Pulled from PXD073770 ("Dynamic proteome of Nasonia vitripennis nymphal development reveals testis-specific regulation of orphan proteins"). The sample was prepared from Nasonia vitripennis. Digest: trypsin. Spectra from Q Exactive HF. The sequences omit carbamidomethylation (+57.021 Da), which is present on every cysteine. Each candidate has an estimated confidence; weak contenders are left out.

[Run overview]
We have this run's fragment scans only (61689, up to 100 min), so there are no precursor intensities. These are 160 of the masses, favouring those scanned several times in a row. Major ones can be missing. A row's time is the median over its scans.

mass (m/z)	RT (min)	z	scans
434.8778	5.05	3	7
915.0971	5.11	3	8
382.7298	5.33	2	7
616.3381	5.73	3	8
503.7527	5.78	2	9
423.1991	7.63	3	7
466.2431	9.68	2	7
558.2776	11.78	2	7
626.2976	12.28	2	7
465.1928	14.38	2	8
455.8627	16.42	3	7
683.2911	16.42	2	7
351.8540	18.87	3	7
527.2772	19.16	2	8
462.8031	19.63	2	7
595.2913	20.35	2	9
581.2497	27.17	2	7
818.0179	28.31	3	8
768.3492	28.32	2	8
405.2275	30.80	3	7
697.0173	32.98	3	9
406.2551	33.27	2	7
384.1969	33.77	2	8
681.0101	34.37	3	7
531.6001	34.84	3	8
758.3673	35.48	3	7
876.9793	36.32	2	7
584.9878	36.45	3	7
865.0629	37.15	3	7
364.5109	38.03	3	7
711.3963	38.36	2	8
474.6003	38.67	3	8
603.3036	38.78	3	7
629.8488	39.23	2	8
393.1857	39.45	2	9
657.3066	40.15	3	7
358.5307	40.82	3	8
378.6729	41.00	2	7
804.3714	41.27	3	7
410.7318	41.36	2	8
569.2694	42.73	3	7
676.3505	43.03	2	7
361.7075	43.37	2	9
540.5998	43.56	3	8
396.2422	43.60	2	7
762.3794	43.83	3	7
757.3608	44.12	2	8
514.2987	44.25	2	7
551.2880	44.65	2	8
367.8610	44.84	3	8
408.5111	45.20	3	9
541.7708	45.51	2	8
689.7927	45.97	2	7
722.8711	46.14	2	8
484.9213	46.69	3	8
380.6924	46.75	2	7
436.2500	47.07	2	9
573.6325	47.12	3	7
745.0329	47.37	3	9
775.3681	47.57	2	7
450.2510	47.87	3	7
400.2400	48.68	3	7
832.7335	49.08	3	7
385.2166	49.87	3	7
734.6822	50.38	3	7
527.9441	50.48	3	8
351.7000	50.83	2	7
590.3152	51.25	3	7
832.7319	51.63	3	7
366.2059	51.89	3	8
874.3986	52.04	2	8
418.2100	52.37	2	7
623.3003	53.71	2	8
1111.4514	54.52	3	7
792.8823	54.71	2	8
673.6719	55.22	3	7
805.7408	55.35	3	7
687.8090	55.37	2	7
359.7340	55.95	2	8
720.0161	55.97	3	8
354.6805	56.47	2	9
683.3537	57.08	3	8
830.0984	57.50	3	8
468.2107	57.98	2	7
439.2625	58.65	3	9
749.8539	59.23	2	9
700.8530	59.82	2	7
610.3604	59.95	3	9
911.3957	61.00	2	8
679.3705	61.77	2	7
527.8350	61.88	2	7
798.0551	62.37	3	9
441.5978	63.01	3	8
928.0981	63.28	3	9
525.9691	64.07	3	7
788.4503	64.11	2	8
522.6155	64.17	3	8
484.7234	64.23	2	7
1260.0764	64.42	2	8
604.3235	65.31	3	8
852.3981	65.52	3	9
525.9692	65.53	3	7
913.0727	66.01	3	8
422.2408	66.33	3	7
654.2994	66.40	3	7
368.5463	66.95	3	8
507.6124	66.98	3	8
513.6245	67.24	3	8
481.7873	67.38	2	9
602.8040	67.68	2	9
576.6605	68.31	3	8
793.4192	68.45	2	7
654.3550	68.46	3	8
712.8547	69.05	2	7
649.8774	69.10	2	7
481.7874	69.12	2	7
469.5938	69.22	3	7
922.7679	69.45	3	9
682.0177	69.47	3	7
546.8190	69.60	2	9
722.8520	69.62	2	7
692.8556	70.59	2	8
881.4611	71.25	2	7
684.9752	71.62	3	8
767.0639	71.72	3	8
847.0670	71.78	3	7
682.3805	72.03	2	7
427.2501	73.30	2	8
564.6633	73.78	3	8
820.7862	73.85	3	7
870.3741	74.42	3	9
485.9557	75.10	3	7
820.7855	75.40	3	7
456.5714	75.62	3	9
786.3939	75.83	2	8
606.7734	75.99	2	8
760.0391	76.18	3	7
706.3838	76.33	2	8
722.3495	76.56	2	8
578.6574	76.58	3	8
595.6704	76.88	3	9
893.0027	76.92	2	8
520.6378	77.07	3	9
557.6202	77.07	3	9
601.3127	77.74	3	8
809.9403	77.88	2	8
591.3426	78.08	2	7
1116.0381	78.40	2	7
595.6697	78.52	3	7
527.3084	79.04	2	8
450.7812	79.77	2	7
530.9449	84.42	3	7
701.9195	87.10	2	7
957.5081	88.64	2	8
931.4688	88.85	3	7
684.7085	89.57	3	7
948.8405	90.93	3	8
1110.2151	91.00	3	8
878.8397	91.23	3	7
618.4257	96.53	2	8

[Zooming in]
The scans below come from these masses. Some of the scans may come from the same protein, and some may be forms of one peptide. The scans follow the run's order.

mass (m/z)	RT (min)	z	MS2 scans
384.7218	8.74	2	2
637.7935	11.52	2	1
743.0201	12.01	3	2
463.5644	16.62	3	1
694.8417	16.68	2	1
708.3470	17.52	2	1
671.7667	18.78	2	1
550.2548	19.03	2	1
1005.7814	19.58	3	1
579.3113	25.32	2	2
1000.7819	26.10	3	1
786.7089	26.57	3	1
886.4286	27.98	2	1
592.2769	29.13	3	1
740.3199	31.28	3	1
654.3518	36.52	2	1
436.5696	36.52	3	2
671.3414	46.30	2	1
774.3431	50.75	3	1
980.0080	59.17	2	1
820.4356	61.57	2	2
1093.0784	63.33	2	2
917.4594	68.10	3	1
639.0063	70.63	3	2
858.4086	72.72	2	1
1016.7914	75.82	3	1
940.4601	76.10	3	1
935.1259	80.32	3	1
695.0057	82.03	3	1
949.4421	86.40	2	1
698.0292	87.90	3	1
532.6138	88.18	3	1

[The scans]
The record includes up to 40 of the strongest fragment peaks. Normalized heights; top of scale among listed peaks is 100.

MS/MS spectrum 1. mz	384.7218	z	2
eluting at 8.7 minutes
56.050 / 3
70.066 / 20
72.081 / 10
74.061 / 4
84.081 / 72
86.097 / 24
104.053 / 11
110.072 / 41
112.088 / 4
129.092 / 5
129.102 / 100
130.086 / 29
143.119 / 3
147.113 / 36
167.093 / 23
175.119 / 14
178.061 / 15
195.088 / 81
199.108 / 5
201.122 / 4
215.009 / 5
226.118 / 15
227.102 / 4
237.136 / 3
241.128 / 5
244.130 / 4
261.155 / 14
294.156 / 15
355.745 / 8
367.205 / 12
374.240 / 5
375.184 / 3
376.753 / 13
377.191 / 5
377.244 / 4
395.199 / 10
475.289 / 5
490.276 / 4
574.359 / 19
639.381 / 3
Sequences that fit:
1. GHVTLNK [0.99]
Protein: Protein lingerer (100118888, A0A7M7TD13)
Ion assignments: imm. V at 72.081, imm. T at 74.061, imm. K-NH3 at 84.081, imm. L/I at 86.097, imm. H at 110.072, y1-H2O at 129.102, y1-NH3 at 130.086, y1 at 147.113, a2 at 167.093, b2 at 195.088, int(VT) at 201.122, int(HV) at 237.136, y2-NH3 at 244.130, y2 at 261.155, b3 at 294.156, y3 at 374.240, b4-H2O at 377.191, b4 at 395.199, y4 at 475.289, b5-H2O at 490.276, y5 at 574.359

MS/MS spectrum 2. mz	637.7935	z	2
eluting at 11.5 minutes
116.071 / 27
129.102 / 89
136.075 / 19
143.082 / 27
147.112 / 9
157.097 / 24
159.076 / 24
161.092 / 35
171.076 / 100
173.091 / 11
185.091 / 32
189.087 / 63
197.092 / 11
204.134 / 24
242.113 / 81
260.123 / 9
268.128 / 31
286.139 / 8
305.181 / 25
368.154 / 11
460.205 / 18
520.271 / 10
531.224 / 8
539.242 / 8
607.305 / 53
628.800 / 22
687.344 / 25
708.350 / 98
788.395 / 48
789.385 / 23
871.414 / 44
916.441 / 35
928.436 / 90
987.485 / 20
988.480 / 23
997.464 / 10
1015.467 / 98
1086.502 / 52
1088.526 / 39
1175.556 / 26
Sequences that fit:
1. STASGYTSSQTGK [0.90]
Protein: Protein lingerer (100118888, A0A7M7TD13)
Ion assignments: y1-H2O at 129.102, imm. Y at 136.075, y1 at 147.112, int(AS) at 159.076, a2 at 161.092, b2-H2O at 171.076, int(TA) at 173.091, b2 at 189.087, y2 at 204.134, b3-H2O at 242.113, b3 at 260.123, y3 at 305.181, y5 at 520.271, y6 at 607.305, y7 at 708.350, y8 at 871.414, y9 at 928.436, y10-H2O at 997.464, y10 at 1015.467, y11 at 1086.502

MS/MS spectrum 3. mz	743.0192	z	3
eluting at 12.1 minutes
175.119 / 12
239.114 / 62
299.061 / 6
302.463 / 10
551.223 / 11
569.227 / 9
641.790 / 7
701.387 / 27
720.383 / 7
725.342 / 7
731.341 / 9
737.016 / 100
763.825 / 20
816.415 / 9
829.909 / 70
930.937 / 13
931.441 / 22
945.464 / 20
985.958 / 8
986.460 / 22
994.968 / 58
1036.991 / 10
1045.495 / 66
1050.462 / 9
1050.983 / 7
Sequences that fit:
1. HTQSDNRNNSKEDVALNER [0.90]
Protein: Protein lingerer (100118888, A0A7M7TD13)
Ion assignments: y1 at 175.119, b2 at 239.114, b5-H2O at 551.223, b5 at 569.227, b11^2 at 641.790, y6 at 701.387, parent-H2O^3 at 737.016, b13^2 at 763.825, y7 at 816.415, y14^2 at 829.909, y16^2 at 930.937, y16^2 iso1 at 931.441, y8 at 945.464, y17-H2O^2 at 985.958, y17-NH3^2 at 986.460, y17^2 at 994.968, y18-NH3^2 at 1036.991, y18^2 at 1045.495

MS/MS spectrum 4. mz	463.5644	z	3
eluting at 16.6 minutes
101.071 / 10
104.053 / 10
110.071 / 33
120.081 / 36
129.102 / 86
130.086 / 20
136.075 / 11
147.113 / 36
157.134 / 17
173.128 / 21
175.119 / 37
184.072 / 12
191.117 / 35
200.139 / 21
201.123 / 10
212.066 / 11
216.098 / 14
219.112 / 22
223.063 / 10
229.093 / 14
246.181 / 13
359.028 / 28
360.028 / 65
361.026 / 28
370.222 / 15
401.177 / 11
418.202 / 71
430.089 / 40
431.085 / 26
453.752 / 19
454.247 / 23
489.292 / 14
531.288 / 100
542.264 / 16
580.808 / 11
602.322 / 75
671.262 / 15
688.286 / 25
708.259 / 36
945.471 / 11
Sequences that fit:
1. NNSKEDVALNER [0.99]
Protein: Protein lingerer (100118888, A0A7M7TD13)
Ion assignments: y1 at 175.119, b2-NH3 at 212.066, b2 at 229.093, y3-NH3 at 401.177, y3 at 418.202, y4 at 531.288, y10^2 at 580.808, y5 at 602.322, b6-NH3 at 671.262, b6 at 688.286, y8 at 945.471

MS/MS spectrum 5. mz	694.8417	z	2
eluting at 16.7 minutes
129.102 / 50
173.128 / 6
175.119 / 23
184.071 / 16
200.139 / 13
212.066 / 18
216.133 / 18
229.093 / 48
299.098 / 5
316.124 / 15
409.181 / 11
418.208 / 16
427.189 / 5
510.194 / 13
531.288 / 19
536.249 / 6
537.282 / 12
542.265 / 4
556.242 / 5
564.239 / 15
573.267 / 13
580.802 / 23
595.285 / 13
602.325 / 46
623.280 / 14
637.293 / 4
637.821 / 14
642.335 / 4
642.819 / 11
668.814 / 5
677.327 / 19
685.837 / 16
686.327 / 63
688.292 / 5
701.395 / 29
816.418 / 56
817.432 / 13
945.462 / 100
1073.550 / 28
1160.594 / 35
Same neutral mass as scan 4, in a different charge state and at about the same time. Shared peaks include that scan's b2, b6, y1, y3, y4, y5, y8 and y10^2.
Sequences that fit:
1. NNSKEDVALNER [0.99]
Protein: Protein lingerer (100118888, A0A7M7TD13)
Ion assignments: y1 at 175.119, b2-NH3 at 212.066, int(SK) at 216.133, b2 at 229.093, b3-NH3 at 299.098, b3 at 316.124, y3 at 418.208, b4-NH3 at 427.189, y4 at 531.288, y9^2 at 537.282, b5-NH3 at 556.242, b5 at 573.267, y10^2 at 580.802, y5 at 602.325, y11^2 at 637.821, parent-H2O^2 at 685.837, parent-NH3^2 at 686.327, b6 at 688.292, y6 at 701.395, y7 at 816.418, y8 at 945.462, y9 at 1073.550, y10 at 1160.594

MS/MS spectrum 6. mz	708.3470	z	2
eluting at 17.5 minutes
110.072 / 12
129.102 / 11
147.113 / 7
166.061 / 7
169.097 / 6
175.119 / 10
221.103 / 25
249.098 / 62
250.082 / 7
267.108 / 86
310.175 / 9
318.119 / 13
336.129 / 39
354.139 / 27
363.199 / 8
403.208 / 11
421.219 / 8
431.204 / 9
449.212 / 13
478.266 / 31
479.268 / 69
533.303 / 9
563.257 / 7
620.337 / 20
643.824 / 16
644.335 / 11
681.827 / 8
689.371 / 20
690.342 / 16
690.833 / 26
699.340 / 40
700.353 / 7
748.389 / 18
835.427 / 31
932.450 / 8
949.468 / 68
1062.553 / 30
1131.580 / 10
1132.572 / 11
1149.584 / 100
Sequences that fit:
1. EHSINSQSGLTSR [0.99]
Protein: Protein lingerer (100118888, A0A7M7TD13)
Ion assignments: imm. H at 110.072, y1 at 175.119, b2-H2O at 249.098, b2 at 267.108, b3-H2O at 336.129, b3 at 354.139, y3 at 363.199, b4-H2O at 449.212, y5 at 533.303, b5-H2O at 563.257, y6 at 620.337, y12^2 at 643.824, parent-H2O^2 at 699.340, y7 at 748.389, y8 at 835.427, y9-NH3 at 932.450, y9 at 949.468, y10 at 1062.553, y11-H2O at 1131.580, y11 at 1149.584

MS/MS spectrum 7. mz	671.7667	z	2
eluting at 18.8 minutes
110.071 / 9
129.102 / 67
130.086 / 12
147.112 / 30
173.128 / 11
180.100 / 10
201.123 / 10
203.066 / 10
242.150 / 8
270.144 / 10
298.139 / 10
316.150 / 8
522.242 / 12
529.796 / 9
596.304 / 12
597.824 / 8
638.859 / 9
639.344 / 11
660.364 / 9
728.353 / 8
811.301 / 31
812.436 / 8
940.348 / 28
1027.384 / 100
Sequences that fit:
1. DSISECESCGAK [0.99]
Protein: Protein-lysine N-trimethyltransferase SMYD5 (A0A7M7H9X8)
Ion assignments: y1-H2O at 129.102, y1-NH3 at 130.086, y1 at 147.112, y2-NH3 at 201.123, b2 at 203.066, b3-H2O at 298.139, b3 at 316.150, y7 at 811.301, y8 at 940.348, y9 at 1027.384

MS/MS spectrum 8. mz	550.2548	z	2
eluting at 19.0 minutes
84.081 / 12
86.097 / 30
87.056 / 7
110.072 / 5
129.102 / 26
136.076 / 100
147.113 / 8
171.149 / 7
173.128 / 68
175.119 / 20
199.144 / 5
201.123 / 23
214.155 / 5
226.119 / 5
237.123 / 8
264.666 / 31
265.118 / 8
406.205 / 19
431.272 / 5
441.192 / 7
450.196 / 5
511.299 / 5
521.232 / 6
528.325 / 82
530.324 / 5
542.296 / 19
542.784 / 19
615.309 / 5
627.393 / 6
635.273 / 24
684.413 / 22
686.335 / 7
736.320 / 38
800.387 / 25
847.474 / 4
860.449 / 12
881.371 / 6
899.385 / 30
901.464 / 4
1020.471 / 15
Sequences that fit:
1. SLYTNDGSSR [0.99]
Protein: Protein lingerer (100118888, A0A7M7TD13)
Ion assignments: imm. L/I at 86.097, imm. N at 87.056, imm. Y at 136.076, a2 at 173.128, y1 at 175.119, b2 at 201.123, int(YT-CO) at 237.123, int(YT) at 265.118, y4 at 406.205, y8-H2O^2 at 441.192, y8^2 at 450.196, y5 at 521.232, y6 at 635.273, y7 at 736.320, y8-H2O at 881.371, y8 at 899.385
Probable second peptide in the scan: LTRDEANYGVPQKR (3+), giving y3 at 431.272, y4 at 528.325, b5 at 615.309, y5 at 627.393, y6 at 684.413, b7 at 800.387, y7 at 847.474, b9 at 1020.471

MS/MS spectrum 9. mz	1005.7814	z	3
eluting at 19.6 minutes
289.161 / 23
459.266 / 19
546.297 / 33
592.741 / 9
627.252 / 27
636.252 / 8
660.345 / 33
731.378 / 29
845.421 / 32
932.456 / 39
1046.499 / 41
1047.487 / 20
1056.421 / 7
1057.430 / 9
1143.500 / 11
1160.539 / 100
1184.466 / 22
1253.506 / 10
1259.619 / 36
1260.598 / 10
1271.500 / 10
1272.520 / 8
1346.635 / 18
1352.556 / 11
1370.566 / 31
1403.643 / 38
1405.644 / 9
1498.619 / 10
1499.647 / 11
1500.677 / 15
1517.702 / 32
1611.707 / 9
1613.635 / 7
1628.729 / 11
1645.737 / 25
Sequences that fit:
1. VANNDHSM(ox)GNQSVQNGSVNNSNANSGLNR [0.99]
Protein: Replication protein A C-terminal domain-containing protein (A0A7M6UM25)
Ion assignments: y2 at 289.161, y4 at 459.266, y5 at 546.297, b11^2 at 592.741, b12-H2O^2 at 627.252, b12^2 at 636.252, y6 at 660.345, y7 at 731.378, y8 at 845.421, y9 at 932.456, y10 at 1046.499, b10 at 1056.421, b10 iso1 at 1057.430, y11-NH3 at 1143.500, y11 at 1160.539, b11 at 1184.466, b12-H2O at 1253.506, y12 at 1259.619, b12 at 1271.500, y13 at 1346.635, b13-H2O at 1352.556, b13 at 1370.566, y14 at 1403.643, b14 at 1498.619, y15-NH3 at 1500.677, y15 at 1517.702, y16-NH3 at 1628.729, y16 at 1645.737

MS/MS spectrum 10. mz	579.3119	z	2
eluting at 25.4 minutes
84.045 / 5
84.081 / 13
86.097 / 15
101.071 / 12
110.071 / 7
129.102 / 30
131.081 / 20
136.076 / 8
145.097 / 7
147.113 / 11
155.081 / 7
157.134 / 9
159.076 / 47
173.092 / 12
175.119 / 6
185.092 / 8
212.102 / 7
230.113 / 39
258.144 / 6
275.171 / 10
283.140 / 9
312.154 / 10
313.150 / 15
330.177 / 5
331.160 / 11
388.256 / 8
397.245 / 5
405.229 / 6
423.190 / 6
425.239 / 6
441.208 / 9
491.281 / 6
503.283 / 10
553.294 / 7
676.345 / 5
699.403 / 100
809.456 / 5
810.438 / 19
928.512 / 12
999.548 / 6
Sequences that fit:
1. SAATQPVDIQK [0.99]
Protein: Protein lingerer (100118888, A0A7M7TD13)
Ion assignments: imm. Q-NH3 at 84.045, imm. K-NH3 at 84.081, imm. L/I at 86.097, imm. Q at 101.071, y1-H2O at 129.102, a2 at 131.081, int(AT-CO) at 145.097, y1 at 147.113, int(AT-H2O) at 155.081, b2 at 159.076, int(AT) at 173.092, b3-H2O at 212.102, b3 at 230.113, y2-NH3 at 258.144, y2 at 275.171, int(PVD) at 312.154, b4-H2O at 313.150, b4 at 331.160, y3 at 388.256, y7-H2O^2 at 405.229, int(PVDI) at 425.239, b5-H2O at 441.208, y4 at 503.283, int(PVDIQ) at 553.294, y6 at 699.403, y7-H2O at 809.456, y7-NH3 at 810.438, y8 at 928.512, y9 at 999.548

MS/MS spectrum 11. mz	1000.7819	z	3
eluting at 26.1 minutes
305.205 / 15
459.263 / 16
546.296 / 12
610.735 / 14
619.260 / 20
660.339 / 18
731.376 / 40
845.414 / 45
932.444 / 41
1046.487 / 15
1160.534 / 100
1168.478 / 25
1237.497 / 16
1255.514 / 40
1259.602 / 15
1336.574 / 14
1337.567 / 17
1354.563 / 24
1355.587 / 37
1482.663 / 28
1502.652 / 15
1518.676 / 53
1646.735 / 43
Relative to scan 9, the neutral mass is about 15.00 Da lighter. The peaks in common include that scan's y5, y6, y7, y8, y9, y10, y11 and y12.
Sequences that fit:
1. VANNDHSMGNQSVQN(deam)GSVNNSNANSGLNR [0.90]
Protein: Replication protein A C-terminal domain-containing protein (A0A7M6UM25)
Ion assignments: y4 at 459.263, y5 at 546.296, b12-H2O^2 at 619.260, y6 at 660.339, y7 at 731.376, y8 at 845.414, y9 at 932.444, y10 at 1046.487, y11 at 1160.534, b11 at 1168.478, b12-H2O at 1237.497, b12 at 1255.514, y12 at 1259.602, b13-H2O at 1336.574, b13-NH3 at 1337.567, b13 at 1354.563, b14 at 1482.663, y15 at 1518.676, y16 at 1646.735

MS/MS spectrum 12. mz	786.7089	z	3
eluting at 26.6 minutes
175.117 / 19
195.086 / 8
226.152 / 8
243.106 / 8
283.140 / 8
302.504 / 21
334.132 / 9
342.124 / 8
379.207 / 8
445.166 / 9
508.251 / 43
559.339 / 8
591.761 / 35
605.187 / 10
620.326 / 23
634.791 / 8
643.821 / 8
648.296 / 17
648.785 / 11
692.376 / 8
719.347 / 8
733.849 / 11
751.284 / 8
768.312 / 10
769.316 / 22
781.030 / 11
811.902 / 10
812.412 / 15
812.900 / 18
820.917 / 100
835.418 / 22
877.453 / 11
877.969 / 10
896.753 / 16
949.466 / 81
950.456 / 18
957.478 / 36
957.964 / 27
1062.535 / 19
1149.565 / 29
Relative to scan 6, this peptide measures about 942.43 Da heavier. Recurring here: that scan's y1, y6, y8, y9, y10, y11 and y12^2.
Sequences that fit:
1. SDNQCIPKEHSINSQSGLTSR [0.99]
Protein: Protein lingerer (100118888, A0A7M7TD13)
Ion assignments: y1 at 175.117, int(PK) at 226.152, int(NQ) at 243.106, b4 at 445.166, b5 at 605.187, y6 at 620.326, y12^2 at 643.821, b11^2 at 648.785, y19^3 at 719.347, parent-NH3^3 at 781.030, y15-H2O^2 at 811.902, y15-NH3^2 at 812.412, y15^2 at 820.917, y8 at 835.418, y16^2 at 877.453, y9 at 949.466, y17^2 at 957.478, y10 at 1062.535, y11 at 1149.565

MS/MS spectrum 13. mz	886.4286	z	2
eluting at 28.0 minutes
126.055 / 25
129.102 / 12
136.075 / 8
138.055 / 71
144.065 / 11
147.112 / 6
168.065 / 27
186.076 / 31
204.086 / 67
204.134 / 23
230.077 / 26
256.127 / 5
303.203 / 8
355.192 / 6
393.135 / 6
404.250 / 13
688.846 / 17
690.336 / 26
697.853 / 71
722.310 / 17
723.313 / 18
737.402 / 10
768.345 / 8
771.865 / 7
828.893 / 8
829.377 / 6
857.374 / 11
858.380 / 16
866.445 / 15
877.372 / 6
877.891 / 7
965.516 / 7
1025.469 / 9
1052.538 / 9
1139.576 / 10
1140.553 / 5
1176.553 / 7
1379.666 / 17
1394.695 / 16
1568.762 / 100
Sequences that fit:
1. SSPGTSSVESTSITTK with O-linked sugar of composition HexNAc1 (+203.079 Da) (unlocalised) [0.90]
Protein: Protein lingerer (100118888, A0A7M7TD13)
Ion assignments: y1-H2O at 129.102, HexNAc fragment oxonium at 138.055, HexNAc fragment oxonium at 144.065, y1 at 147.112, HexNAc-2H2O oxonium at 168.065, HexNAc-H2O oxonium at 186.076, HexNAc oxonium at 204.086, int(PGT) at 256.127, y14-H2O^2 at 688.846, y14^2 at 697.853, y7 at 737.402, y8 at 866.445, y9 at 965.516, y10 at 1052.538, y11 at 1139.576, y14 at 1394.695, Y0 at 1568.762

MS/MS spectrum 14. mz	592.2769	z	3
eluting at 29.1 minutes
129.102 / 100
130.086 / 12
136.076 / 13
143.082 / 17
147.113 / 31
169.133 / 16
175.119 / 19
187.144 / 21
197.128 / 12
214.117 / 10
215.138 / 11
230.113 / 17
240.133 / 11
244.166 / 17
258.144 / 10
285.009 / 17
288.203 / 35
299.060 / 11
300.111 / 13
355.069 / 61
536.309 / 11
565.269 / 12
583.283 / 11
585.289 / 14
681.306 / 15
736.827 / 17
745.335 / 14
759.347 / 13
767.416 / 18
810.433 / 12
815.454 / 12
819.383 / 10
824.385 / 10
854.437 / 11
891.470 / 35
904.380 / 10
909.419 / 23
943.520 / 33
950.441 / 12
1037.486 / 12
Sequences that fit:
1. LNGNQSFCSPTSVHAR [0.60]
Protein: Nuclear pore complex protein Nup98-Nup96 (A0A7M7Q9I8), if the peptide is right
Ion assignments: y1 at 175.119, y13-H2O^2 at 736.827, y7 at 767.416, y8 at 854.437

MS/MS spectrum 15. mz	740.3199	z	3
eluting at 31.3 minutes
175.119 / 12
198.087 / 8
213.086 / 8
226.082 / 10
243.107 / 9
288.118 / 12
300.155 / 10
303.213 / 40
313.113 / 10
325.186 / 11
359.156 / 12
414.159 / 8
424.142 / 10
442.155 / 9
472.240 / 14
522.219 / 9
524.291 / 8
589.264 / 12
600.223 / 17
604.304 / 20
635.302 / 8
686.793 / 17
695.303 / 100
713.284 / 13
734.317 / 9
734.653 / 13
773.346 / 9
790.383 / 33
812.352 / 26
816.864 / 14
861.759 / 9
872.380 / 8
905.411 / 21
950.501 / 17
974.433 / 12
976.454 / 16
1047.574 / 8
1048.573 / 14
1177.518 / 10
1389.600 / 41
Sequences that fit:
1. QNSEQSGVPDSNADWGEDKR [0.90]
Protein: Protein lingerer (100118888, A0A7M7TD13)
Ion assignments: y1 at 175.119, int(PD) at 213.086, b2-NH3 at 226.082, b2 at 243.107, y2 at 303.213, b3-NH3 at 313.113, int(PDSN) at 414.159, b4-NH3 at 442.155, y10^2 at 589.264, int(PDSNAD) at 600.223, y5 at 604.304, y12-NH3^2 at 686.793, y12^2 at 695.303, b7-H2O at 713.284, parent-H2O^3 at 734.317, parent-NH3^3 at 734.653, y14^2 at 773.346, y6 at 790.383, b8-H2O at 812.352, y15^2 at 816.864, y16-NH3^2 at 872.380, y7 at 905.411, y8 at 976.454, y10 at 1177.518, y12 at 1389.600

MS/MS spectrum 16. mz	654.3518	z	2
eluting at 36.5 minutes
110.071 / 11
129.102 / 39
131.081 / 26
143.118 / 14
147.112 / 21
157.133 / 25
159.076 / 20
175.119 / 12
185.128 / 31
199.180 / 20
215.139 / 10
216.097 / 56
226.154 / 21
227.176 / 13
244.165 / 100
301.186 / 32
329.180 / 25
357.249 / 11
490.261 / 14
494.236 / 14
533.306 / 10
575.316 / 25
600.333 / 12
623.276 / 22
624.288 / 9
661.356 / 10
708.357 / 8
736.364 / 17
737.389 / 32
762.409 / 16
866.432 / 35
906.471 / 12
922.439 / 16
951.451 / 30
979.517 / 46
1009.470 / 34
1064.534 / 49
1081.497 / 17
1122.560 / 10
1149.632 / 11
Sequences that fit:
1. SAGLLEHNELPK [0.99]
Protein: Protein lingerer (100118888, A0A7M7TD13)
Ion assignments: imm. H at 110.071, y1-H2O at 129.102, a2 at 131.081, y1 at 147.112, b2 at 159.076, int(LL-CO) at 199.180, b3 at 216.097, y2-H2O at 226.154, int(LL) at 227.176, y2 at 244.165, a4 at 301.186, b4 at 329.180, y3 at 357.249, y8^2 at 490.261, int(LEHN) at 494.236, y10^2 at 575.316, y5 at 600.333, y6 at 737.389, y7 at 866.432, b9 at 951.451, y8 at 979.517, b10 at 1064.534, y10 at 1149.632
Probable second peptide in the scan: ALLSCTQSTAVR (2+), giving y1 at 175.119, b2 at 185.128, y5 at 533.306, y6 at 661.356, y7 at 762.409, y8 at 922.439, y9 at 1009.470, y10 at 1122.560

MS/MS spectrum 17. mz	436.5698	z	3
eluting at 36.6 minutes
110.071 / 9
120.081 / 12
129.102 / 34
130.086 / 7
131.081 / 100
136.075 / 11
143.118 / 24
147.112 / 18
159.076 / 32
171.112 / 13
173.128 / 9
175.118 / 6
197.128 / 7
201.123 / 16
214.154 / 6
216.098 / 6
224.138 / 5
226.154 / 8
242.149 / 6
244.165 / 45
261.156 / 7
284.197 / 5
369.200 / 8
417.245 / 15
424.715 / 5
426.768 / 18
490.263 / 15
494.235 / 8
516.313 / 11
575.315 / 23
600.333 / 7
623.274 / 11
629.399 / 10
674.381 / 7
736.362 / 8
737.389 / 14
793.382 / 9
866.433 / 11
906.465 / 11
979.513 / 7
The same neutral mass as scan 16, at another charge and at about the same time. The peaks in common include that scan's y1, y2, y5, y6, y7, y8, y8^2 and y10^2.
Sequences that fit:
1. SAGLLEHNELPK [0.99]
Protein: Protein lingerer (100118888, A0A7M7TD13)
Ion assignments: imm. H at 110.071, y1-H2O at 129.102, y1-NH3 at 130.086, a2 at 131.081, int(GL-CO) at 143.118, y1 at 147.112, b2 at 159.076, int(GL) at 171.112, b3 at 216.098, y2-H2O at 226.154, int(AGL) at 242.149, y2 at 244.165, int(GLL) at 284.197, y6^2 at 369.200, y7-H2O^2 at 424.715, y8^2 at 490.263, int(LEHN) at 494.235, y10^2 at 575.315, y5 at 600.333, y6 at 737.389, y7 at 866.433, y8 at 979.513

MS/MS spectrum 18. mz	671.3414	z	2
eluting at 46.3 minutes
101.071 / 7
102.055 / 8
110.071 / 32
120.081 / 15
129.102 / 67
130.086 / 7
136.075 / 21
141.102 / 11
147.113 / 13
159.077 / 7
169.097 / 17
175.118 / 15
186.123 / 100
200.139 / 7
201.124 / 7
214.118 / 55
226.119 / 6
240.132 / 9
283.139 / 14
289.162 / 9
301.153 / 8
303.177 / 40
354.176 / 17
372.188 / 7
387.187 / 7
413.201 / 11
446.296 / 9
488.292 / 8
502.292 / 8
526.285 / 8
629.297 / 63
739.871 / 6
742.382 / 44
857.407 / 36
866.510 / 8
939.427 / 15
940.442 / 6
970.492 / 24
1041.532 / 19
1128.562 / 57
Sequences that fit:
1. NVSALDLPNDQR [0.99]
Protein: Protein-lysine N-trimethyltransferase SMYD5 (A0A7M7H9X8)
Ion assignments: imm. Q at 101.071, int(SA) at 159.077, y1 at 175.118, a2 at 186.123, b2 at 214.118, b3-H2O at 283.139, b3 at 301.153, y2 at 303.177, b4-H2O at 354.176, b4 at 372.188, int(SALD) at 387.187, y5 at 629.297, y6 at 742.382, y7 at 857.407, y8 at 970.492, y9 at 1041.532, y10 at 1128.562

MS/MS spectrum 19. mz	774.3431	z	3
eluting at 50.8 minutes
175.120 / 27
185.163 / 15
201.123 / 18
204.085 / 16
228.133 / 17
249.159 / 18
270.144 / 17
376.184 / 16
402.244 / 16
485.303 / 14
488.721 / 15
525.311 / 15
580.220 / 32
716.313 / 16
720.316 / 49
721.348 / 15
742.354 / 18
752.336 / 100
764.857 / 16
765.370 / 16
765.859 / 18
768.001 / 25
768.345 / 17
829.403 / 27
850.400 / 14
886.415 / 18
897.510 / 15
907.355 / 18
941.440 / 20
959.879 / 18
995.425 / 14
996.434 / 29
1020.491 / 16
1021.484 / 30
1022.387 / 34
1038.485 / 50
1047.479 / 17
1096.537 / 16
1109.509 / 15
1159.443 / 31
Sequences that fit:
1. RSEDEVIM(ox)ALHDCDDDLNR isolated at M+2 [0.99]
Protein: Protein lingerer (100118888, A0A7M7TD13)
Ion assignments: y1 at 175.120, y3 at 402.244, b8^2 at 488.721, y9^2 at 580.220, b6 at 716.313, parent-CH4SO^3 at 752.336, parent-NH3^3 at 768.001, b7 at 829.403, y7 at 907.355, y8 at 1022.387, b9 at 1047.479, y9 at 1159.443

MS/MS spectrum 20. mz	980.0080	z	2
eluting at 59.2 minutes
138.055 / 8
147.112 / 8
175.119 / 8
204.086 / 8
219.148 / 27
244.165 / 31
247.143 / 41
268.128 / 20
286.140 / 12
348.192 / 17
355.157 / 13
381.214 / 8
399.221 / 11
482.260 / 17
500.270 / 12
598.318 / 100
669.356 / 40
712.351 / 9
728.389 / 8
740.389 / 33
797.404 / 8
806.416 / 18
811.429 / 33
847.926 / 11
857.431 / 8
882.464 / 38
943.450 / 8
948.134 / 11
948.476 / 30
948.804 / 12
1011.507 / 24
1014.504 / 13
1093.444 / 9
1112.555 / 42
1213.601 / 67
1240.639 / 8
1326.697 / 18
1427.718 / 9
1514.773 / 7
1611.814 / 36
Sequences that fit:
1. VFTPSTLTTEAAAAPEQPK [0.99]
Protein: Protein lingerer (100118888, A0A7M7TD13)
Ion assignments: y1 at 147.112, a2 at 219.148, y2 at 244.165, b2 at 247.143, int(TPS-H2O) at 268.128, int(TPS) at 286.140, b3 at 348.192, int(PEQ) at 355.157, int(PSTL) at 399.221, int(PSTLT) at 500.270, y5 at 598.318, y6 at 669.356, b7-H2O at 728.389, y7 at 740.389, y16-H2O^2 at 797.404, y16^2 at 806.416, y8 at 811.429, y17-H2O^2 at 847.926, y9 at 882.464, y10 at 1011.507, y11 at 1112.555, y12 at 1213.601, y13 at 1326.697, y15 at 1514.773, y16 at 1611.814

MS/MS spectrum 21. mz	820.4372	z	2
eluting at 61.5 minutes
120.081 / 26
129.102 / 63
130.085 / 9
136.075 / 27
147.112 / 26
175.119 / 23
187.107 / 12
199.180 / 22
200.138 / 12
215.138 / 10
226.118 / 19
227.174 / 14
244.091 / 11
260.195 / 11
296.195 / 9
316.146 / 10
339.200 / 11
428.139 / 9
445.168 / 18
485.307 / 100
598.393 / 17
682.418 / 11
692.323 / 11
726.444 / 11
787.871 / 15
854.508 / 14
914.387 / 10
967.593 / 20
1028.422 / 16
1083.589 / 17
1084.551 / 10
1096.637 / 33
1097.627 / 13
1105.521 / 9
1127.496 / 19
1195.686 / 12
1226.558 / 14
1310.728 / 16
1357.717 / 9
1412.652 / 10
Sequences that fit:
1. NSQDVELQQLPQLK [0.99]
Protein: Serine/threonine protein phosphatase 2A regulatory subunit (A0A7M7QXB1)
Ion assignments: y1-H2O at 129.102, y1-NH3 at 130.085, y1 at 147.112, int(PQ) at 226.118, int(QD) at 244.091, y2 at 260.195, int(QLP) at 339.200, b4-NH3 at 428.139, b4 at 445.168, y4 at 485.307, y5 at 598.393, y6 at 726.444, y7 at 854.508, y8 at 967.593, y9 at 1096.637, y10 at 1195.686, y11 at 1310.728

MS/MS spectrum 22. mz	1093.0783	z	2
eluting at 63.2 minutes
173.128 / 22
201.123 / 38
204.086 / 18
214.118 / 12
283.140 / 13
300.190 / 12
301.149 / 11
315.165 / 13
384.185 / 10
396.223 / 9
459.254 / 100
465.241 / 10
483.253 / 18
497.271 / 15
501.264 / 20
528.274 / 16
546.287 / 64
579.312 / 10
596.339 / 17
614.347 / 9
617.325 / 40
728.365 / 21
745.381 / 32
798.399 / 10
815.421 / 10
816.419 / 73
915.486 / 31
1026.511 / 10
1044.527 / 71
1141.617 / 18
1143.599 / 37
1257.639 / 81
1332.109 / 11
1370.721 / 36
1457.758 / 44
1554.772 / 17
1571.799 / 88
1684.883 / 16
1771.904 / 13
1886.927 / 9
Sequences that fit:
1. TVVNSINSLNVEVAQASPSQK [0.99]
Protein: Protein lingerer (100118888, A0A7M7TD13)
Ion assignments: a2 at 173.128, b2 at 201.123, int(VN) at 214.118, int(VNS-H2O) at 283.140, b3 at 300.190, int(VNS) at 301.149, int(NSI) at 315.165, int(QASP) at 384.185, b4-H2O at 396.223, y4 at 459.254, b5-H2O at 483.253, b5 at 501.264, y5-H2O at 528.274, y5 at 546.287, b6-H2O at 596.339, b6 at 614.347, y6 at 617.325, y7 at 745.381, b8-NH3 at 798.399, b8 at 815.421, y8 at 816.419, y9 at 915.486, y10-H2O at 1026.511, y10 at 1044.527, b11 at 1141.617, y11 at 1143.599, y12 at 1257.639, y13 at 1370.721, y14 at 1457.758, y15-NH3 at 1554.772, y15 at 1571.799, y16 at 1684.883, y17 at 1771.904

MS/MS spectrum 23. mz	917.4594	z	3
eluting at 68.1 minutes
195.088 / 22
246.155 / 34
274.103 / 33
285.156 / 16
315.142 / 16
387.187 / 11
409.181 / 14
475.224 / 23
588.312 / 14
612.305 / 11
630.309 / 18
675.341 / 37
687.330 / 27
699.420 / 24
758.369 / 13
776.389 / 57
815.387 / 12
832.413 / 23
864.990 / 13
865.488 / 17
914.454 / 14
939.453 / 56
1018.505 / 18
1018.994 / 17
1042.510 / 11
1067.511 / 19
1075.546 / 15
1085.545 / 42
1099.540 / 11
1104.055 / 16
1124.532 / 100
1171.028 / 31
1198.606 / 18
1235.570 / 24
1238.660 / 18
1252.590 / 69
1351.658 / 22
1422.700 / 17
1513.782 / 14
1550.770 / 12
Sequences that fit:
1. SDALSGVQGVQGVQAVQGQYTSINDAR isolated at M+2 [0.99]
Protein: Protein lingerer (100118888, A0A7M7TD13)
Ion assignments: y2 at 246.155, b3 at 274.103, int(GVQ) at 285.156, b4 at 387.187, y4 at 475.224, y5 at 588.312, b7 at 630.309, y6 at 675.341, b8 at 758.369, y7 at 776.389, b9 at 815.387, b10 at 914.454, y8 at 939.453, b11 at 1042.510, y9 at 1067.511, b12 at 1099.540, y10 at 1124.532, b13 at 1198.606, y11-NH3 at 1235.570, y11 at 1252.590, y12 at 1351.658, y13 at 1422.700

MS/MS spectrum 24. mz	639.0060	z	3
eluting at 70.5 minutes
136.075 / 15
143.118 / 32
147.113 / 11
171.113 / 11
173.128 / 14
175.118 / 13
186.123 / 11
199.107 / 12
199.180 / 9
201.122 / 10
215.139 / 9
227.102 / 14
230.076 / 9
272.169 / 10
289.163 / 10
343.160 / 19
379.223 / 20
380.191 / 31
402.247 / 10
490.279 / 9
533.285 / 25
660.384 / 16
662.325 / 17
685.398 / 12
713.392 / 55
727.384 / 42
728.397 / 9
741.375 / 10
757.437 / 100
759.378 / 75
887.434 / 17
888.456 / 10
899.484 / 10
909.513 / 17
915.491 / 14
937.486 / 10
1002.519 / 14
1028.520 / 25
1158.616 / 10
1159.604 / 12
Sequences that fit:
1. AVNDLLEGVSPEWEVKK isolated at M+2 [0.75]
2. AVN(deam)DLLEGVSPEWEVKK isolated at M+1 [0.05]
A deamidated peptide is hard to tell from a heavier isotope of the unmodified one.
Protein: Protein lingerer (100118888, A0A7M7TD13), if the peptide is right
Ion assignments for the first candidate: a2 at 143.118, y1 at 147.113, b2 at 171.113, y7 at 915.491, y8 at 1002.519, y10 at 1158.616

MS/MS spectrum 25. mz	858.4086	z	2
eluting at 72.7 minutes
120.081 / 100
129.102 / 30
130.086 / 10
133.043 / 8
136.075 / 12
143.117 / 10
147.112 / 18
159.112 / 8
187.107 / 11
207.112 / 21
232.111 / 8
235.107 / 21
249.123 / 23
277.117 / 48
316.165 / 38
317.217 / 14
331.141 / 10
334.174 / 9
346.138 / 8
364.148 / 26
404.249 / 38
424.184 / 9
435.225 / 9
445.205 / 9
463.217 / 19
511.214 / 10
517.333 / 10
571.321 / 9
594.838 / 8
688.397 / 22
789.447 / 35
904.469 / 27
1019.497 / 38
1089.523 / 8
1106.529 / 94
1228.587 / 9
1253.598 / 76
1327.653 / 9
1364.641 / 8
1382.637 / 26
Sequences that fit:
1. VSFEFSDDTGNISGLK [0.99]
Protein: Replication protein A C-terminal domain-containing protein (A0A7M6UM25)
Ion assignments: imm. F at 120.081, y1-H2O at 129.102, y1-NH3 at 130.086, y1 at 147.112, a2 at 159.112, b2 at 187.107, int(SF-CO) at 207.112, int(SF) at 235.107, int(FE-CO) at 249.123, int(FE) at 277.117, b3-H2O at 316.165, y3 at 317.217, b3 at 334.174, int(SFE-H2O) at 346.138, int(SFE) at 364.148, y4 at 404.249, int(FEF) at 424.184, a4 at 435.225, b4-H2O at 445.205, b4 at 463.217, int(SFEF) at 511.214, y5 at 517.333, y7 at 688.397, y8 at 789.447, y9 at 904.469, y10 at 1019.497, y11 at 1106.529, y12 at 1253.598, y13 at 1382.637

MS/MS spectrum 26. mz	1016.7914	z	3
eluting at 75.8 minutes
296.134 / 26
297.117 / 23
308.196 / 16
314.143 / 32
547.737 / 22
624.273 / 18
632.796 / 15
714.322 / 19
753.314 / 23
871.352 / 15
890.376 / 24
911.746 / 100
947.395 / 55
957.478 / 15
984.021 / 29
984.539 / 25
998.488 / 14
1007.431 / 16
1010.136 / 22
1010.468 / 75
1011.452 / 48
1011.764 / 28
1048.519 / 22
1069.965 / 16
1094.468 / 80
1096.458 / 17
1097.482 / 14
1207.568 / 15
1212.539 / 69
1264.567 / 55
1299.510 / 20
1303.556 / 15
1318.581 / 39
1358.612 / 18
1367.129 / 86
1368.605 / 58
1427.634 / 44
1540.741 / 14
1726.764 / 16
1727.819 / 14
Sequences that fit:
1. QANPPISAEHCDWLYGIFGHETSCTR isolated at M+2 [0.85]
Protein: Chitin-binding type-2 domain-containing protein (100124076, A0A7M7TAN1)
Ion assignments: b3-H2O at 296.134, b3-NH3 at 297.117, int(PPI) at 308.196, b3 at 314.143, y9^2 at 547.737, y5 at 624.273, y11^2 at 632.796, y12^2 at 714.322, y6 at 753.314, y7 at 890.376, y23^3 at 911.746, y8 at 947.395, parent-H2O^3 at 1010.136, parent-NH3^3 at 1010.468, y17^2 at 1069.965, y9 at 1094.468, y10 at 1207.568, y11 at 1264.567, b12-NH3 at 1303.556, y22^2 at 1318.581, y23-NH3^2 at 1358.612, y23^2 at 1367.129, y12 at 1427.634, y13 at 1540.741

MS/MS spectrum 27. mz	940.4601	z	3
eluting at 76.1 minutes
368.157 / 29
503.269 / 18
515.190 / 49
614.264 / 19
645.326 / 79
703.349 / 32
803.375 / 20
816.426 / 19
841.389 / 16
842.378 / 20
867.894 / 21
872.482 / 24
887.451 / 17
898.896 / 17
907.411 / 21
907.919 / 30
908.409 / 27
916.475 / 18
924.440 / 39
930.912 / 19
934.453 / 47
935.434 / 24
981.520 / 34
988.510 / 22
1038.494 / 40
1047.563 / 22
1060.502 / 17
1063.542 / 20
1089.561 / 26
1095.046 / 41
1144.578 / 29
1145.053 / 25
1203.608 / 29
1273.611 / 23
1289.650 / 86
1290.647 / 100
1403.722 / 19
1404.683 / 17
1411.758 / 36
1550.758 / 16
Sequences that fit:
1. QQQM(ox)VLDIIENSDPEFGAERDQIK [0.90]
Protein: Replication protein A C-terminal domain-containing protein (A0A7M6UM25)
Ion assignments: b3-NH3 at 368.157, b4-NH3 at 515.190, b5-NH3 at 614.264, y11^2 at 645.326, y14^2 at 803.375, b7-H2O at 841.389, b7-NH3 at 842.378, y15^2 at 867.894, y8 at 916.475, y16^2 at 924.440, parent-H2O^3 at 934.453, y18^2 at 1038.494, y9 at 1063.542, y19^2 at 1095.046, y20^2 at 1144.578, y22-NH3^2 at 1273.611, y11 at 1289.650, y11 iso1 at 1290.647, y12 at 1404.683

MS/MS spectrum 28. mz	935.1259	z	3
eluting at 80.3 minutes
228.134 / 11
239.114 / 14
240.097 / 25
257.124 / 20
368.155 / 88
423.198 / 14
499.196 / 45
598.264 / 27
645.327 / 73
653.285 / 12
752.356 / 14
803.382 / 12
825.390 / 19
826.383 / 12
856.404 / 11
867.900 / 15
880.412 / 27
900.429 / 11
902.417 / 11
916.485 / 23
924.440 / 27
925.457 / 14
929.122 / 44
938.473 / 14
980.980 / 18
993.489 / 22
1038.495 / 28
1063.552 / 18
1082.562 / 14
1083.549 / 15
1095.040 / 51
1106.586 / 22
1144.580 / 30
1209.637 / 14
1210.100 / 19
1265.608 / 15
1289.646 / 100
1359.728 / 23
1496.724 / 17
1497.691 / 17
Against scan 27, the neutral mass is about 16.00 Da lighter. Recurring here: scan 27's y11, y11^2, y14^2, y15^2, y16^2, y18^2, y19^2 and y20^2.
Sequences that fit:
1. QQQMVLDIIENSDPEFGAERDQIK [0.99]
Protein: Replication protein A C-terminal domain-containing protein (A0A7M6UM25)
Ion assignments: b2-H2O at 239.114, b2-NH3 at 240.097, b2 at 257.124, b3-NH3 at 368.155, b4-NH3 at 499.196, b5-NH3 at 598.264, y11^2 at 645.327, y14^2 at 803.382, b7-H2O at 825.390, b7-NH3 at 826.383, y15^2 at 867.900, y8 at 916.485, y16^2 at 924.440, parent-H2O^3 at 929.122, b8-H2O at 938.473, y17^2 at 980.980, y18^2 at 1038.495, y9 at 1063.552, y19^2 at 1095.040, y20^2 at 1144.580, y21^2 at 1210.100, y22-NH3^2 at 1265.608, y11 at 1289.646, b13-NH3 at 1497.691

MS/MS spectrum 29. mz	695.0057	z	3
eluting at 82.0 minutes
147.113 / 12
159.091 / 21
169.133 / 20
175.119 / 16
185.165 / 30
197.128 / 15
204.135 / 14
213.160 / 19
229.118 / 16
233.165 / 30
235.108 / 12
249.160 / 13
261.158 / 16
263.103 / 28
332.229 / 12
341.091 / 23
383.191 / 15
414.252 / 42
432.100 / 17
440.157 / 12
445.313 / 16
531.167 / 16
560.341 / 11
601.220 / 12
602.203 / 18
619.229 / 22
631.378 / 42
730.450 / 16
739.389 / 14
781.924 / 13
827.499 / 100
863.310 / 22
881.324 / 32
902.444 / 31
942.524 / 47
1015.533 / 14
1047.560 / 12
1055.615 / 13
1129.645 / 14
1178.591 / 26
Sequences that fit:
1. QCCVAFDFLDPVADLKGK [0.99]
Protein: Serine/threonine protein phosphatase 2A regulatory subunit (A0A7M7QXB1)
Ion assignments: y1 at 147.113, int(PV-CO) at 169.133, int(PV) at 197.128, y2 at 204.135, int(LD) at 229.118, int(FL-CO) at 233.165, int(FD-CO) at 235.108, int(FL) at 261.158, int(FD) at 263.103, y3 at 332.229, int(DPVA) at 383.191, y8^2 at 414.252, b3-NH3 at 432.100, y4 at 445.313, b4-NH3 at 531.167, y5 at 560.341, b5-H2O at 601.220, b5-NH3 at 602.203, b5 at 619.229, y6 at 631.378, y7 at 730.450, y8 at 827.499, b7-H2O at 863.310, b7 at 881.324, y9 at 942.524, y10 at 1055.615

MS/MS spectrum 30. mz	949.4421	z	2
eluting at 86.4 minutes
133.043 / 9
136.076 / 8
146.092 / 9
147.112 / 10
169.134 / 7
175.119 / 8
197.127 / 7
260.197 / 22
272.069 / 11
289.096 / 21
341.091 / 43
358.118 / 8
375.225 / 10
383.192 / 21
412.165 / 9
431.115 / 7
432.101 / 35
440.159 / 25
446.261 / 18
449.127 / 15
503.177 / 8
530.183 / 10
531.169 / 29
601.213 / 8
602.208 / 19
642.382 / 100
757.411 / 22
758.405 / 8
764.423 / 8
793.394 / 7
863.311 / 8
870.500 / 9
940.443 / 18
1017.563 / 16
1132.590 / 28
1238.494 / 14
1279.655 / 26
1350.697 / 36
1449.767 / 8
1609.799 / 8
Against scan 29, the neutral mass is about 185.13 Da lighter. Shared peaks include that scan's y1. Shifted by that mass: that scan's y5 to 375.225 (y3 here), y6 to 446.261 (y4 here), y8 to 642.382 (y6 here), y9 to 757.411 (y7 here), y10 to 870.500 (y8 here).
Sequences that fit:
1. QCCVAFDFLDPVADLK [0.99]
Protein: Serine/threonine protein phosphatase 2A regulatory subunit (A0A7M7QXB1)
Ion assignments: imm. C(cam) at 133.043, y1 at 147.112, int(PV-CO) at 169.134, int(PV) at 197.127, y2 at 260.197, b2-NH3 at 272.069, b2 at 289.096, y3 at 375.225, int(DPVA) at 383.192, b3-H2O at 431.115, b3-NH3 at 432.101, y4 at 446.261, b3 at 449.127, b4-H2O at 530.183, b4-NH3 at 531.169, b5-NH3 at 602.208, y6 at 642.382, y7 at 757.411, b7-H2O at 863.311, y8 at 870.500, parent-H2O^2 at 940.443, y9 at 1017.563, y10 at 1132.590, b10-H2O at 1238.494, y11 at 1279.655, y12 at 1350.697, y13 at 1449.767, y14 at 1609.799

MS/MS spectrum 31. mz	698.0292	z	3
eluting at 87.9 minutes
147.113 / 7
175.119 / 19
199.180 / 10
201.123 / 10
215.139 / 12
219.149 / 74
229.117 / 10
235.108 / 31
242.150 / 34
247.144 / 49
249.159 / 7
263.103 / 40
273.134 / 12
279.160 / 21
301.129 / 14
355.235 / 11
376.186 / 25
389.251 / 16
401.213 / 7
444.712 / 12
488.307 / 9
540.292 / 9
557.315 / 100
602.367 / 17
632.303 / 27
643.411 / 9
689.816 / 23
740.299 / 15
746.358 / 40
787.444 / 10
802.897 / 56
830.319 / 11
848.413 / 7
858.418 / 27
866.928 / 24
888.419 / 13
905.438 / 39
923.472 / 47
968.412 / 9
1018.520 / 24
Sequences that fit:
1. FVLQLLDLFDSEDPRER [0.99]
Protein: Serine/threonine protein phosphatase 2A regulatory subunit (A0A7M7QXB1)
Ion assignments: y1 at 175.119, int(LD-CO) at 201.123, a2 at 219.149, int(LD) at 229.117, int(FD-CO) at 235.108, int(LQ) at 242.150, b2 at 247.144, int(FD) at 263.103, y4^2 at 279.160, int(LQL) at 355.235, int(DLF) at 376.186, y7^2 at 444.712, y4-NH3 at 540.292, y4 at 557.315, y10^2 at 632.303, y11^2 at 689.816, y12^2 at 746.358, y13^2 at 802.897, y14-NH3^2 at 858.418, y14^2 at 866.928, y7 at 888.419, y15^2 at 923.472

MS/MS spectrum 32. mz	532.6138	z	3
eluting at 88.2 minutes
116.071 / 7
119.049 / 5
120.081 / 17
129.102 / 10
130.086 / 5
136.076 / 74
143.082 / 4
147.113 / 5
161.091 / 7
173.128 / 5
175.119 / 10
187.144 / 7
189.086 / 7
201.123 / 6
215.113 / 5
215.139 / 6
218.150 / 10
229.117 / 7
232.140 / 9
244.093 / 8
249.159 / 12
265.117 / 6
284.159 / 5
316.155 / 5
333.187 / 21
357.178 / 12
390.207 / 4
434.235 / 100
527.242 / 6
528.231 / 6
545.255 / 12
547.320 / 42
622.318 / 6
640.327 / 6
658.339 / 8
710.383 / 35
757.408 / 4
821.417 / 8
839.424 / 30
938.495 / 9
Sequences that fit:
1. STLNELVEYITTGR [0.99]
Protein: Serine/threonine protein phosphatase 2A regulatory subunit (A0A7M7QXB1)
Ion assignments: imm. Y at 136.076, a2 at 161.091, y1 at 175.119, int(TL-CO) at 187.144, b2 at 189.086, int(VE-CO) at 201.123, y2-NH3 at 215.113, int(TL) at 215.139, int(VE) at 229.117, y2 at 232.140, int(NE) at 244.093, b3-H2O at 284.159, y3 at 333.187, int(LNE) at 357.178, y4 at 434.235, b5-H2O at 527.242, b5-NH3 at 528.231, b5 at 545.255, y5 at 547.320, b6-H2O at 640.327, b6 at 658.339, y6 at 710.383, b7 at 757.408, y7-H2O at 821.417, y7 at 839.424, y8 at 938.495

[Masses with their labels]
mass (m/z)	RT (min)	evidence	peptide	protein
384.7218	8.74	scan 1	GHVTLNK	Protein lingerer (A0A7M7TD13)
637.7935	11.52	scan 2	STASGYTSSQTGK	Protein lingerer (A0A7M7TD13)
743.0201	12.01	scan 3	HTQSDNRNNSKEDVALNER	Protein lingerer (A0A7M7TD13)
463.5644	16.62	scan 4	NNSKEDVALNER	Protein lingerer (A0A7M7TD13)
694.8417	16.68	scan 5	NNSKEDVALNER	Protein lingerer (A0A7M7TD13)
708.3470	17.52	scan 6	EHSINSQSGLTSR	Protein lingerer (A0A7M7TD13)
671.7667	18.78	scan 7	DSISECESCGAK	Protein-lysine N-trimethyltransferase SMYD5 (A0A7M7H9X8)
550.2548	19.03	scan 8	SLYTNDGSSR	Protein lingerer (A0A7M7TD13)
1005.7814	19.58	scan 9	VANNDHSM(ox)GNQSVQNGSVNNSNANSGLNR	Replication protein A C-terminal domain-containing protein (A0A7M6UM25)
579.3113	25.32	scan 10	SAATQPVDIQK	Protein lingerer (A0A7M7TD13)
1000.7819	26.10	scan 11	VANNDHSMGNQSVQN(deam)GSVNNSNANSGLNR	Replication protein A C-terminal domain-containing protein (A0A7M6UM25)
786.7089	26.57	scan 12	SDNQCIPKEHSINSQSGLTSR	Protein lingerer (A0A7M7TD13)
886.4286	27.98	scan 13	SSPGTSSVESTSITTK + O-linked sugar of composition HexNAc1 (+203.079 Da) (site open)	Protein lingerer (A0A7M7TD13)
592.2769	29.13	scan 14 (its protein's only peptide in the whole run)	LNGNQSFCSPTSVHAR (uncertain)	Nuclear pore complex protein Nup98-Nup96 (A0A7M7Q9I8), if the peptide is right (rests on one peptide)
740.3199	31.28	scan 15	QNSEQSGVPDSNADWGEDKR	Protein lingerer (A0A7M7TD13)
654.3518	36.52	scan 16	SAGLLEHNELPK	Protein lingerer (A0A7M7TD13)
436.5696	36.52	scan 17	SAGLLEHNELPK	Protein lingerer (A0A7M7TD13)
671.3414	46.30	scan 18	NVSALDLPNDQR	Protein-lysine N-trimethyltransferase SMYD5 (A0A7M7H9X8)
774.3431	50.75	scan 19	RSEDEVIM(ox)ALHDCDDDLNR isolated at M+2	Protein lingerer (A0A7M7TD13)
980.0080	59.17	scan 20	VFTPSTLTTEAAAAPEQPK	Protein lingerer (A0A7M7TD13)
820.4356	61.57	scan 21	NSQDVELQQLPQLK	Serine/threonine protein phosphatase 2A regulatory subunit (A0A7M7QXB1)
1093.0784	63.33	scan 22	TVVNSINSLNVEVAQASPSQK	Protein lingerer (A0A7M7TD13)
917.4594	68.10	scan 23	SDALSGVQGVQGVQAVQGQYTSINDAR isolated at M+2	Protein lingerer (A0A7M7TD13)
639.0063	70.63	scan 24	AVNDLLEGVSPEWEVKK isolated at M+2 (uncertain)	Protein lingerer (A0A7M7TD13), if the peptide is right
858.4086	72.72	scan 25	VSFEFSDDTGNISGLK	Replication protein A C-terminal domain-containing protein (A0A7M6UM25)
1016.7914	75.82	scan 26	QANPPISAEHCDWLYGIFGHETSCTR isolated at M+2	Chitin-binding type-2 domain-containing protein (A0A7M7TAN1)
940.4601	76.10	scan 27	QQQM(ox)VLDIIENSDPEFGAERDQIK	Replication protein A C-terminal domain-containing protein (A0A7M6UM25)
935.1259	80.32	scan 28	QQQMVLDIIENSDPEFGAERDQIK	Replication protein A C-terminal domain-containing protein (A0A7M6UM25)
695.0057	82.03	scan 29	QCCVAFDFLDPVADLKGK	Serine/threonine protein phosphatase 2A regulatory subunit (A0A7M7QXB1)
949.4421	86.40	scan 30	QCCVAFDFLDPVADLK	Serine/threonine protein phosphatase 2A regulatory subunit (A0A7M7QXB1)
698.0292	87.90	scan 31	FVLQLLDLFDSEDPRER	Serine/threonine protein phosphatase 2A regulatory subunit (A0A7M7QXB1)
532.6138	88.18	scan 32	STLNELVEYITTGR	Serine/threonine protein phosphatase 2A regulatory subunit (A0A7M7QXB1)

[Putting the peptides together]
- Scans 1, 2, 3, 4, 5, 6, 8, 10, 12, 13, 15, 16, 17, 19, 20, 22 and 23: 15 peptides of Protein lingerer (100118888, A0A7M7TD13). These scans cover residues 47-65, 75-93, 121-150, 277-295, 307-318, 459-495, 505-536, 877-903, 1007-1019 and 1044-1050 of its 1133 residues. Scan 24 may belong here too.
- Scans 7 and 18: 2 peptides of Protein-lysine N-trimethyltransferase SMYD5 (A0A7M7H9X8). These scans cover residues 90-101 and 251-262 of its 386 residues.
- Scans 9, 11, 25, 27 and 28: 3 peptides of Replication protein A C-terminal domain-containing protein (A0A7M6UM25). These scans cover residues 80-95 and 164-216 of its 253 residues.
- Scans 21, 29, 30, 31 and 32: 5 peptides of Serine/threonine protein phosphatase 2A regulatory subunit (A0A7M7QXB1). These scans cover residues 33-46, 63-80, 85-98 and 174-190 of its 476 residues.